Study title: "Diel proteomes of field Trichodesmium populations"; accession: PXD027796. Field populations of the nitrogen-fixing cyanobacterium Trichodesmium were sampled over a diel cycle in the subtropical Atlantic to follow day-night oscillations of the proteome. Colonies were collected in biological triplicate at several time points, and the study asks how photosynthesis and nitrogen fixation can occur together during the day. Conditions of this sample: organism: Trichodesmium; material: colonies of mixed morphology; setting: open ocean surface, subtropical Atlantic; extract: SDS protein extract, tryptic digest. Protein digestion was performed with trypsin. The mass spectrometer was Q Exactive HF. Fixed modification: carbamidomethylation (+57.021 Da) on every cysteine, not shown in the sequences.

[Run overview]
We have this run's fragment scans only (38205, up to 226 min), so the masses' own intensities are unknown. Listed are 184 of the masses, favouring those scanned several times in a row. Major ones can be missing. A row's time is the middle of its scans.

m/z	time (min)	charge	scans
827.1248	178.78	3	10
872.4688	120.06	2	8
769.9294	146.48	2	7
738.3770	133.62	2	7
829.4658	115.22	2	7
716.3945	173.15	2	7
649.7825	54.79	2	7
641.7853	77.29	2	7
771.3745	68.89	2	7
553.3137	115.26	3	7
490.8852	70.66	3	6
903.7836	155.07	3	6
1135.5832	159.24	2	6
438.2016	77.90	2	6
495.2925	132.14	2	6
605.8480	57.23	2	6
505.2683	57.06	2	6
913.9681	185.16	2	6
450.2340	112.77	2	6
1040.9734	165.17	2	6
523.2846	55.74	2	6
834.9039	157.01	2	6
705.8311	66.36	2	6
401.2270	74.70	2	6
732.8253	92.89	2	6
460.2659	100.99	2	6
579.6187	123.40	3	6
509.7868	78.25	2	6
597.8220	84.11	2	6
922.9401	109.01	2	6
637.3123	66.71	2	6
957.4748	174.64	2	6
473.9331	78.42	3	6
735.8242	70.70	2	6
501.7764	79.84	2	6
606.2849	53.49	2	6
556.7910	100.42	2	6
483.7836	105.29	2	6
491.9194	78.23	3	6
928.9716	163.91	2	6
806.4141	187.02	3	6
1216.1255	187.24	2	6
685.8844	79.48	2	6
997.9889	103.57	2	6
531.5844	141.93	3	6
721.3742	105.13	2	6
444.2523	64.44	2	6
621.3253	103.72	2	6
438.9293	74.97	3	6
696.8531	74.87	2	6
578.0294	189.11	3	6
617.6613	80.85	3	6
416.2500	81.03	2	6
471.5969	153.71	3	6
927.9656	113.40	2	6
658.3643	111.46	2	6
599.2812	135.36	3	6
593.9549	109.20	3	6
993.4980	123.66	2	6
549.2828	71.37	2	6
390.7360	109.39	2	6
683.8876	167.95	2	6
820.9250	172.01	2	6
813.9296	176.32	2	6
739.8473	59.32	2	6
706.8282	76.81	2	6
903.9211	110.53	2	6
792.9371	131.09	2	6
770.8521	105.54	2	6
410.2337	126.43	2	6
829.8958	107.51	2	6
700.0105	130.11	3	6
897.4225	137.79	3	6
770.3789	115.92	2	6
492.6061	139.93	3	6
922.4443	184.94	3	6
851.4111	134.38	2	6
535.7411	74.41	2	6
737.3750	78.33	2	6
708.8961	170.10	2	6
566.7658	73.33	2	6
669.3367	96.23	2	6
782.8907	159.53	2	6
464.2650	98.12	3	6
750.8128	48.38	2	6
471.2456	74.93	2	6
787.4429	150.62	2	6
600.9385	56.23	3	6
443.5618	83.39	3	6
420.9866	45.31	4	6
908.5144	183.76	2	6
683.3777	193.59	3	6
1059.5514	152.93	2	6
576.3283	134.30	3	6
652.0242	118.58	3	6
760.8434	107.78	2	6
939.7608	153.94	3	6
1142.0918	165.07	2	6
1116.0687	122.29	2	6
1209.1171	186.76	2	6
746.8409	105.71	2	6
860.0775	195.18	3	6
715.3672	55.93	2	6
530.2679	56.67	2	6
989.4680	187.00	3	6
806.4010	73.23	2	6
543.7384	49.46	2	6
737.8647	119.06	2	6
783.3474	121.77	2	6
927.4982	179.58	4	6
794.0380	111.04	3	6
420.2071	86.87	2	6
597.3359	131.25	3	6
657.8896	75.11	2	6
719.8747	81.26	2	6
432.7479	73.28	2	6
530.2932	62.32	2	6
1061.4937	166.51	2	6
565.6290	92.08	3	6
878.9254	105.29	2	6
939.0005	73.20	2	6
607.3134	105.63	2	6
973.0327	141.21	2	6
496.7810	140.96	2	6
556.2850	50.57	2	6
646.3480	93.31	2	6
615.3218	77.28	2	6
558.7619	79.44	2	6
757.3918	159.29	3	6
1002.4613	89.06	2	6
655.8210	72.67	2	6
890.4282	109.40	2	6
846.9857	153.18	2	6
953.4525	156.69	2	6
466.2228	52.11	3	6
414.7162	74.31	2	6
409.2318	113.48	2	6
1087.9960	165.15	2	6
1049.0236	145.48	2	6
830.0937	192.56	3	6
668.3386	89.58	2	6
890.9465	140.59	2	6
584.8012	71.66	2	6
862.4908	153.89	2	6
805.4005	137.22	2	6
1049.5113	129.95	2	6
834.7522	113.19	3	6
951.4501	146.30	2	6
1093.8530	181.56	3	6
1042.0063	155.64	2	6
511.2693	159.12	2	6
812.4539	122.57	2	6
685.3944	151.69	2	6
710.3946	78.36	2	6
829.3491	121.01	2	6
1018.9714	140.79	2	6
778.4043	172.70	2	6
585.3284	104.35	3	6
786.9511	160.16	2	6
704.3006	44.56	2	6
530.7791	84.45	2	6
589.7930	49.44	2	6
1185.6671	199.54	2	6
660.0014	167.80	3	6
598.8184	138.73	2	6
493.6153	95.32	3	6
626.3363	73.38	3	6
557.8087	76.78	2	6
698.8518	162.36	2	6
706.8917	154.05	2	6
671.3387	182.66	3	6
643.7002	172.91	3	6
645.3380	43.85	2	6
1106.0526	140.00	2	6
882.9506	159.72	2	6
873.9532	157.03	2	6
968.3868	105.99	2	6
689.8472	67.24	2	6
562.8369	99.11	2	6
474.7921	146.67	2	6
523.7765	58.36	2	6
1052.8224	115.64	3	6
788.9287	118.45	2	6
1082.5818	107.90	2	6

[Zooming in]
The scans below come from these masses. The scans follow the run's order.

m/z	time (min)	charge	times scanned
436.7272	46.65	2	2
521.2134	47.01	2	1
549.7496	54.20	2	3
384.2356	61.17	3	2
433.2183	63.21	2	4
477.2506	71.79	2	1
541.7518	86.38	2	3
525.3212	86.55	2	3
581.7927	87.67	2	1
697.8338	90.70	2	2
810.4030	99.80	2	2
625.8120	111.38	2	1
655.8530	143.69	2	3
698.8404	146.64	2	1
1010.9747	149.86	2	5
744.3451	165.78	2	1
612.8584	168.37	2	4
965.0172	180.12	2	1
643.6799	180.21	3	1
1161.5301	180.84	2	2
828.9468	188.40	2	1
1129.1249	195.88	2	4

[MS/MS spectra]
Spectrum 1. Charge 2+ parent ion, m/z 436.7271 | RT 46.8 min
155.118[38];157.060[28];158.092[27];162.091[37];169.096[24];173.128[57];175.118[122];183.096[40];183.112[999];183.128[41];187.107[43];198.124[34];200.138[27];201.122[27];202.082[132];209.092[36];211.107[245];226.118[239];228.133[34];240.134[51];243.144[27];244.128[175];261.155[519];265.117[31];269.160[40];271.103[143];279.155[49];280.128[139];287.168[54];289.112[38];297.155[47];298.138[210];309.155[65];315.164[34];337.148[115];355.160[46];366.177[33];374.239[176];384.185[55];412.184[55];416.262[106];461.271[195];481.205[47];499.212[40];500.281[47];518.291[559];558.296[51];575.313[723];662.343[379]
Ranked matches:
1) (pyro)-QVSGGSLNK (prob. 99%)
Ions assigned:
261.155	y2+
374.239	y3+
461.271	y4+
518.291	y5+
575.313	y6+
662.343	y7+
211.107	b2+
298.138	b3+
355.160	b4+
412.184	b5+
499.212	b6+
243.144	y2-H2O+
244.128	y2-NH3+
500.281	y5-H2O+
279.155	y6-H2O++
280.128	b3-H2O+
337.148	b4-H2O+
481.205	b6-H2O+
183.112	a2+
384.185	a5+
169.096	VS-H2O internal
173.128	SL-CO internal
187.107	VS internal
200.138	LN-CO internal
201.122	SL internal
202.082	SGG internal
228.133	LN internal
289.112	SGGS internal
297.155	SLN-H2O internal
315.164	SLN internal

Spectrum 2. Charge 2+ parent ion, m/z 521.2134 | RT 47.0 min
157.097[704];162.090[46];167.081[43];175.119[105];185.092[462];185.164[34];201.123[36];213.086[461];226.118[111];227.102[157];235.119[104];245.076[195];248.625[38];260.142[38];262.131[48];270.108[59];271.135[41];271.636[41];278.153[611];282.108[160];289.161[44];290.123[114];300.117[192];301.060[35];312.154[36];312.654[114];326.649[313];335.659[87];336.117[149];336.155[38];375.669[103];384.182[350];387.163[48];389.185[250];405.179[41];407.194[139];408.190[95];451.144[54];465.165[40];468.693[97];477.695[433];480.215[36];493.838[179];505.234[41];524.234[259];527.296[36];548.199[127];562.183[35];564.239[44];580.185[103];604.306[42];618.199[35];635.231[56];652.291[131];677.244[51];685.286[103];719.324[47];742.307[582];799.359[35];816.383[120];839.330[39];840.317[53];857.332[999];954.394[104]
Ranked matches: no reliable match

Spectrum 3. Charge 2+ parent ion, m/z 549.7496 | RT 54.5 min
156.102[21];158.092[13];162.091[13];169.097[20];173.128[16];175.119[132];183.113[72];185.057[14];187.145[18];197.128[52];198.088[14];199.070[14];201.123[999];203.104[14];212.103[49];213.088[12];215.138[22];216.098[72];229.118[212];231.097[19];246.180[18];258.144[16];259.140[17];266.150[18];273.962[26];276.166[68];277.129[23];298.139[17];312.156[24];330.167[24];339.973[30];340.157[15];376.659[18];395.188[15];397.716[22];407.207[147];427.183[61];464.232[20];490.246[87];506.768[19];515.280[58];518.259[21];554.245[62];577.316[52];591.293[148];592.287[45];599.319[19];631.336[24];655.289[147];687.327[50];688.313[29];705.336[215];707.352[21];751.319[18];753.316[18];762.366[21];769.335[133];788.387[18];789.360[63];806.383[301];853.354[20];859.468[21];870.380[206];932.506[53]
Ranked matches:
1) DLTNTM(ox)MTR (prob. 95%)
Ions assigned:
175.119	y1+
276.166	y2+
407.207	y3+
554.245	y4+
655.289	y5+
769.335	y6+
870.380	y7+
229.118	b2+
330.167	b3+
158.092	y1-NH3+
259.140	y2-NH3+
490.246	y4-CH4SO+
591.293	y5-CH4SO+
705.336	y6-CH4SO+
751.319	y6-H2O+
376.659	y6-NH3++
806.383	y7-CH4SO+
853.354	y7-NH3+
312.156	b3-H2O+
427.183	b4-NH3+
201.123	a2+
187.145	LT-CO internal
197.128	LT-H2O internal
198.088	TN-H2O internal
215.138	LT internal
216.098	TN internal

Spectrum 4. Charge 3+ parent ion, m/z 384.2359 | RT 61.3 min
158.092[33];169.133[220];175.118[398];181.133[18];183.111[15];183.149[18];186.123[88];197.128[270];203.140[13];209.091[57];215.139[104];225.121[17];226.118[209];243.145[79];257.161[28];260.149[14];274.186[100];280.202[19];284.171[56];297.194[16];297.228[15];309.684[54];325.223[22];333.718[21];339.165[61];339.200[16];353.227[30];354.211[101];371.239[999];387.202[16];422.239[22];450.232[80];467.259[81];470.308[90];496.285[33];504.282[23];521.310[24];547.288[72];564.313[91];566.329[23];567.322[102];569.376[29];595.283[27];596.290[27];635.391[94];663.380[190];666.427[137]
Ranked matches:
1) EINKPVVPVR (prob. 50%)
2) ELNKPVVPVR (prob. 50%)
Mass alone cannot separate the I and L versions.
Ions assigned for the leading candidate:
175.118	y1+
274.186	y2+
371.239	y3+
186.123	y3++
470.308	y4+
569.376	y5+
666.427	y6+
333.718	y6++
158.092	y1-NH3+
257.161	y2-NH3+
353.227	y3-H2O+
354.211	y3-NH3+
225.121	b2-H2O+
339.165	b3-H2O+
467.259	b4-H2O+
564.313	b5-H2O+
663.380	b6-H2O+
215.139	a2+
169.133	PV-CO internal
197.128	PV internal
243.145	NK internal
325.223	KPV internal

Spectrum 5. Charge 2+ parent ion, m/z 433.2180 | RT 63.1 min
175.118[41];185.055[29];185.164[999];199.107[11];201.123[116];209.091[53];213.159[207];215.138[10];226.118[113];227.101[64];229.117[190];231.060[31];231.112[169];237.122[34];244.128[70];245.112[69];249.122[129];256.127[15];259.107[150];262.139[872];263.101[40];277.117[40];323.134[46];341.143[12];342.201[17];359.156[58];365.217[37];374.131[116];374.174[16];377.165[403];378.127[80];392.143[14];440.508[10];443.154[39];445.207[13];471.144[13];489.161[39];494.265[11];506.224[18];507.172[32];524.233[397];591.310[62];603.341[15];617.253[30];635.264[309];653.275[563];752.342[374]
Ranked matches:
1) IVEFDDK (prob. 99%)
Ions assigned:
262.139	y2+
377.165	y3+
524.233	y4+
653.275	y5+
752.342	y6+
213.159	b2+
342.201	b3+
244.128	y2-H2O+
245.112	y2-NH3+
359.156	y3-H2O+
506.224	y4-H2O+
635.264	y5-H2O+
185.164	a2+
201.123	VE-CO internal
229.117	VE internal
231.060	DD internal
249.122	EF-CO internal
259.107	EF-H2O internal
263.101	FD internal
277.117	EF internal
374.131	EFD-H2O internal
378.127	FDD internal
392.143	EFD internal
507.172	EFDD internal

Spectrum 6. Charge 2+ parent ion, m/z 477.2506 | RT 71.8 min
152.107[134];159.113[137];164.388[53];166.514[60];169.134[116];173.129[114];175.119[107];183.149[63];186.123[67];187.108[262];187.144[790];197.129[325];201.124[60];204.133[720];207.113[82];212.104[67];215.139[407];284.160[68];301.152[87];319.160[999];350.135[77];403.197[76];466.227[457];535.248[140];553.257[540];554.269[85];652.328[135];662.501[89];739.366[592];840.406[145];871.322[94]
Ranked matches:
1) LTSVSFN(deam)GK (prob. 99%)
Ions assigned:
204.133	y2+
319.160	y3+
466.227	y4+
553.257	y5+
652.328	y6+
739.366	y7+
840.406	y8+
215.139	b2+
186.123	y2-H2O+
187.108	y2-NH3+
535.248	y5-H2O+
197.129	b2-H2O+
284.160	b3-H2O+
187.144	a2+
350.135	SFN(deam) internal

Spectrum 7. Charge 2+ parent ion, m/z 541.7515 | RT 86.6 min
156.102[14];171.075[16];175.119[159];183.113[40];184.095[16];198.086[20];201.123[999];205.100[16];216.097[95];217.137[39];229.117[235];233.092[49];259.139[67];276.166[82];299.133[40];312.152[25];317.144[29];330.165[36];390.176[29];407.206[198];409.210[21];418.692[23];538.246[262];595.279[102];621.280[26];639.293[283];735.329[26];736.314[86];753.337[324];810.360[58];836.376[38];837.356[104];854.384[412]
Relative to scan 3, this peptide measures about 16.00 Da lighter. Shared peaks include that scan's b2+, b3+, y1+, y2+ and y3+. Moved by the same mass: scan 3's y4+ to 538.246, y5+ to 639.293, y6+ to 753.337, y7+ to 854.384.
Ranked matches:
1) DLTNTMMTR (prob. 99%)
Ions assigned:
175.119	y1+
276.166	y2+
407.206	y3+
538.246	y4+
639.293	y5+
753.337	y6+
854.384	y7+
229.117	b2+
330.165	b3+
259.139	y2-NH3+
390.176	y3-NH3+
621.280	y5-H2O+
735.329	y6-H2O+
736.314	y6-NH3+
836.376	y7-H2O+
837.356	y7-NH3+
418.692	y7-H2O++
312.152	b3-H2O+
201.123	a2+
198.086	TN-H2O internal
205.100	TM-CO internal
216.097	TN internal
233.092	TM internal
299.133	TNT-H2O internal
317.144	TNT internal

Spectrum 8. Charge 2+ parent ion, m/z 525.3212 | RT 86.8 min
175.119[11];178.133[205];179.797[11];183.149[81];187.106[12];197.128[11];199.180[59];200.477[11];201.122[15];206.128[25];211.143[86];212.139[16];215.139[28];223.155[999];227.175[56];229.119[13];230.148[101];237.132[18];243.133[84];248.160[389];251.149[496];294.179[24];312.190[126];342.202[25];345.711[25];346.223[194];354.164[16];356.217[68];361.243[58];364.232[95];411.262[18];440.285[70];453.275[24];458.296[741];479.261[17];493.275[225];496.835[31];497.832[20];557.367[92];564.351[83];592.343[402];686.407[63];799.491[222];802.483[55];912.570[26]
Ranked matches: unknown

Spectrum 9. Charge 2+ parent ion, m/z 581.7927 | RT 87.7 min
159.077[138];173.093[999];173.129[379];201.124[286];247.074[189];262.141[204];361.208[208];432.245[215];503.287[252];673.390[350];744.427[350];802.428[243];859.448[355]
Ranked matches:
1) TAMDAGIAAVDK (prob. 99%)
Ions assigned:
262.141	y2+
361.208	y3+
432.245	y4+
503.287	y5+
673.390	y7+
744.427	y8+
859.448	y9+
173.093	b2+
247.074	MD internal

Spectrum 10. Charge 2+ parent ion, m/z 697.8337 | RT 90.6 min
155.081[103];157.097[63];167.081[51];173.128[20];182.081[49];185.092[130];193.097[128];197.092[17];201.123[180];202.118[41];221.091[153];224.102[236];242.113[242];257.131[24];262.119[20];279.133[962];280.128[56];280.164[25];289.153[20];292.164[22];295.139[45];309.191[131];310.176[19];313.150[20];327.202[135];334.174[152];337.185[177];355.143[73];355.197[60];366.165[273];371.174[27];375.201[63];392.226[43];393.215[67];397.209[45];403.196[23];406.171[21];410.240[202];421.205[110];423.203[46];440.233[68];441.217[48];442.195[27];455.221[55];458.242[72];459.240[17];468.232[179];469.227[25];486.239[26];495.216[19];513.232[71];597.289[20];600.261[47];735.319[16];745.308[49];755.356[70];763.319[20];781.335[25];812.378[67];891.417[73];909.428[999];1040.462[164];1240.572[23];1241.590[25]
Ranked matches:
1) GPSLMPGGTEASYK (prob. 99%)
Ions assigned:
310.176	y2+
397.209	y3+
597.289	y5+
755.356	y7+
812.378	y8+
909.428	y9+
455.221	y9++
1040.462	y10+
155.081	b2+
242.113	b3+
355.197	b4+
486.239	b5+
292.164	y2-H2O+
891.417	y9-H2O+
224.102	b3-H2O+
337.185	b4-H2O+
327.202	a4+
458.242	a5+
313.150	PGGT internal
442.195	PGGTE internal
513.232	PGGTEA internal

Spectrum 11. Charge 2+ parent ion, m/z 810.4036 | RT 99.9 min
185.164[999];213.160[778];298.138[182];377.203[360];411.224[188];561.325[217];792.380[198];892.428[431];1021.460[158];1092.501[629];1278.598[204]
Ranked matches:
1) LVESVAETDDALTEK (prob. 99%)
Ions assigned:
377.203	y3+
561.325	y5+
892.428	y8+
1021.460	y9+
1092.501	y10+
1278.598	y12+
213.160	b2+
411.224	b4-H2O+
185.164	a2+

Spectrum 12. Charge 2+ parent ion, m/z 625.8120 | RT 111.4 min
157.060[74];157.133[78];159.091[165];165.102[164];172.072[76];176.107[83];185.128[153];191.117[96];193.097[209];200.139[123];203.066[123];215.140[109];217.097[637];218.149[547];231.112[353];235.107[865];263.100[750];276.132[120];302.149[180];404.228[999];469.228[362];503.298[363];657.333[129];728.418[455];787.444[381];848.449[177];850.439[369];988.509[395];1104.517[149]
Ranked matches:
1) FDSNGNLVWAK (prob. 99%)
Ions assigned:
218.149	y2+
404.228	y3+
503.298	y4+
787.444	y7+
988.509	y9+
263.100	b2+
1104.517	b10+
200.139	y2-H2O+
235.107	a2+
172.072	NG internal
203.066	DS internal
159.091	immonium W

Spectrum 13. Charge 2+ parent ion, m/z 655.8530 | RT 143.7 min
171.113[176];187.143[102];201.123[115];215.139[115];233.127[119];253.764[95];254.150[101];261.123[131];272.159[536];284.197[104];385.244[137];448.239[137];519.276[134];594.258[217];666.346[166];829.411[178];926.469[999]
Ranked matches:
1) LGITPYFADSVK (prob. 99%)
Ions assigned:
448.239	y4+
519.276	y5+
666.346	y6+
829.411	y7+
926.469	y8+
171.113	b2+
284.197	b3+
385.244	b4+
187.143	IT-CO internal
215.139	IT internal
233.127	PY-CO internal
254.150	GIT-H2O internal
261.123	PY internal
272.159	GIT internal
594.258	PYFAD internal

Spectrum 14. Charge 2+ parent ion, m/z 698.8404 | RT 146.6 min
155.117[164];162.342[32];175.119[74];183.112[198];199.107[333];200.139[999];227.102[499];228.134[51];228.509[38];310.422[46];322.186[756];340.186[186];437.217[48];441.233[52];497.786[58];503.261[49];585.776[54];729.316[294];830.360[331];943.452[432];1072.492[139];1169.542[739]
Ranked matches:
1) NIPELTYEDFR (prob. 99%)
Ions assigned:
175.119	y1+
322.186	y2+
437.217	y3+
729.316	y5+
830.360	y6+
943.452	y7+
1072.492	y8+
1169.542	y9+
228.134	b2+
200.139	a2+
199.107	PE-CO internal
227.102	PE internal
340.186	IPE internal
441.233	PELT internal

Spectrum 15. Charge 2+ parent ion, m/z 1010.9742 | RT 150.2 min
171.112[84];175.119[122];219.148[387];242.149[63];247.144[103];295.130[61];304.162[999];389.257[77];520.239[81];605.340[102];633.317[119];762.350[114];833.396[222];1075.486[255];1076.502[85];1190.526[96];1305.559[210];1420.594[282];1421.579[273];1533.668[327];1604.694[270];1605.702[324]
Ranked matches: no peptide assigned

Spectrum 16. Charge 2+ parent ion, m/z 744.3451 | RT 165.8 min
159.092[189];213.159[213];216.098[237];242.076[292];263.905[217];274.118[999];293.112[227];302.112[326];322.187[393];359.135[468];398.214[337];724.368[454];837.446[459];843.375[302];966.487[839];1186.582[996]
Ranked matches:
1) DWGYELATTEFR (prob. 99%)
Ions assigned:
322.187	y2+
724.368	y6+
837.446	y7+
966.487	y8+
1186.582	y10+
302.112	b2+
359.135	b3+
274.118	a2+
293.112	YE internal
159.092	immonium W

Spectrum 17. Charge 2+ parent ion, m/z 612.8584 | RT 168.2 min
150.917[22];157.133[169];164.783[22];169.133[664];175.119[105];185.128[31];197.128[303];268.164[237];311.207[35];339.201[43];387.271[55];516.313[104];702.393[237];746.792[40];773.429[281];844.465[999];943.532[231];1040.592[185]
Ranked matches: none found

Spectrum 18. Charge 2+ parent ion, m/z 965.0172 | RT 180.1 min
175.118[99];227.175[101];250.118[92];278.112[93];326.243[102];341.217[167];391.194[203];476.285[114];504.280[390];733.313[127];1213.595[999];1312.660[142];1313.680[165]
Ranked matches:
1) LLNYIVPDFVHVTEGGR (prob. 90%)
Ions assigned:
175.118	y1+
1213.595	y11+
1312.660	y12+
227.175	b2+
341.217	b3+
504.280	b4+
476.285	a4+
250.118	NY-CO internal
278.112	NY internal
391.194	LNY internal

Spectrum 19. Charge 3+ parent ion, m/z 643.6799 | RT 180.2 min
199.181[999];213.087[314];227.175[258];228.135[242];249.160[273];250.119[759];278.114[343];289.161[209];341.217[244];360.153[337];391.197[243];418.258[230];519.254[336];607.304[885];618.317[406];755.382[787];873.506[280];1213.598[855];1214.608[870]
The same neutral mass as scan 18, in a different charge state and at about the same time. Shared peaks include scan 18's b2+, b3+ and y11+.
Ranked matches:
1) LLNYIVPDFVHVTEGGR (prob. 90%)
Ions assigned:
289.161	y3+
519.254	y5+
618.317	y6+
755.382	y7+
1213.598	y11+
607.304	y11++
227.175	b2+
341.217	b3+
199.181	a2+
213.087	PD internal
228.135	LN internal
250.119	NY-CO internal
278.114	NY internal
360.153	PDF internal
391.197	LNY internal
1214.608	y11+ isotope

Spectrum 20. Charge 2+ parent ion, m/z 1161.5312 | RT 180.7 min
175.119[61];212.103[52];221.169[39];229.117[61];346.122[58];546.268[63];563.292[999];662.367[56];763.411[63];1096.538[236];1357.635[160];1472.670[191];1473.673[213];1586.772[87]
Ranked matches:
1) LDSEEYLDNFGFETVPYQR (prob. 90%)
Ions assigned:
175.119	y1+
563.292	y4+
662.367	y5+
763.411	y6+
1096.538	y9+
1357.635	y11+
1472.670	y12+
229.117	b2+
546.268	y4-NH3+
346.122	SEE internal
1473.673	y12+ isotope

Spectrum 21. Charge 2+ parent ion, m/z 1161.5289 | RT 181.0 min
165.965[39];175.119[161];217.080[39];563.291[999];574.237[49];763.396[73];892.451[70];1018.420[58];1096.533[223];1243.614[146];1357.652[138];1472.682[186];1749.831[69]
The same precursor as scan 20 and at about the same time. Shared peaks include scan 20's y1+, y4+, y6+, y9+, y11+ and y12+.
Ranked matches:
1) LDSEEYLDNFGFETVPYQR (prob. 99%)
Ions assigned:
175.119	y1+
563.291	y4+
763.396	y6+
892.451	y7+
1096.533	y9+
1243.614	y10+
1357.652	y11+
1472.682	y12+
574.237	b5+
217.080	SE internal

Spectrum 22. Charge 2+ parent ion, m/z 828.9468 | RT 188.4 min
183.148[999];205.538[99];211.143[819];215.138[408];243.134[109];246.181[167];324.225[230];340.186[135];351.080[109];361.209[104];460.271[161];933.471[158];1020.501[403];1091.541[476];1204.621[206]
Ranked matches:
1) EIPIIASAMDGVVDVK (prob. 99%)
Ions assigned:
246.181	y2+
361.209	y3+
460.271	y4+
933.471	y9+
1020.501	y10+
1091.541	y11+
1204.621	y12+
243.134	b2+
340.186	b3+
215.138	a2+
183.148	IP-CO internal
211.143	IP internal
324.225	IPI internal

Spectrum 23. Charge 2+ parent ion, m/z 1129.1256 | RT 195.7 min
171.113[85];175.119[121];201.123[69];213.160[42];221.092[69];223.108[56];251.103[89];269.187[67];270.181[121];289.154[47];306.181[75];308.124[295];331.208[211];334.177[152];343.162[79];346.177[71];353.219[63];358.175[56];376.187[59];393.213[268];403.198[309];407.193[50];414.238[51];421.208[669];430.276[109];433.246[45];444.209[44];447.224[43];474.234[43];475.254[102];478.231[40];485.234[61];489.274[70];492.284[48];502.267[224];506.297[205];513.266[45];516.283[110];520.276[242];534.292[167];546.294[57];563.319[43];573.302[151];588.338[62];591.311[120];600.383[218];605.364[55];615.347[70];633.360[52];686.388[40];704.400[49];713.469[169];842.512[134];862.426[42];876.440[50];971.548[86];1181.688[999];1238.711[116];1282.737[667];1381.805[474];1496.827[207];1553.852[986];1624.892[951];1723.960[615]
Ranked matches:
1) VTYGIVAGDVTPIEEIGLVGVR (prob. 99%)
Ions assigned:
175.119	y1+
331.208	y3+
430.276	y4+
600.383	y6+
713.469	y7+
842.512	y8+
971.548	y9+
1181.688	y11+
1282.737	y12+
1381.805	y13+
1496.827	y14+
1553.852	y15+
1624.892	y16+
1723.960	y17+
201.123	b2+
421.208	b4+
534.292	b5+
633.360	b6+
704.400	b7+
876.440	b9+
346.177	b3-H2O+
403.198	b4-H2O+
516.283	b5-H2O+
615.347	b6-H2O+
686.388	b7-H2O+
393.213	a4+
506.297	a5+
605.364	a6+
171.113	GI internal
213.160	IV internal
221.092	YG internal
270.181	GIV internal
334.177	YGI internal
343.162	VAGD internal
433.246	YGIV internal

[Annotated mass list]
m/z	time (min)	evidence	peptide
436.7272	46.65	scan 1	(pyro)-QVSGGSLNK
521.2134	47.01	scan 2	not assigned
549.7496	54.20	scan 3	DLTNTM(ox)MTR
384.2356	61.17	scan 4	EINKPVVPVR (I or L uncertain)
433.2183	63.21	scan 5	IVEFDDK
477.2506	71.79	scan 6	LTSVSFN(deam)GK
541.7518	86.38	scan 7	DLTNTMMTR
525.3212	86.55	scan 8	not assigned
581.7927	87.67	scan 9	TAMDAGIAAVDK
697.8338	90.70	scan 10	GPSLMPGGTEASYK
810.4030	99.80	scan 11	LVESVAETDDALTEK
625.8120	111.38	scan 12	FDSNGNLVWAK
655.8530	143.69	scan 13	LGITPYFADSVK
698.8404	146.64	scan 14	NIPELTYEDFR
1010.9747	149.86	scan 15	not assigned
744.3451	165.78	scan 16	DWGYELATTEFR
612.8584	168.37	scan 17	not assigned
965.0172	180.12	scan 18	LLNYIVPDFVHVTEGGR
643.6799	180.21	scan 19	LLNYIVPDFVHVTEGGR
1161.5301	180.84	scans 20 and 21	LDSEEYLDNFGFETVPYQR
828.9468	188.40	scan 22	EIPIIASAMDGVVDVK
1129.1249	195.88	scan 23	VTYGIVAGDVTPIEEIGLVGVR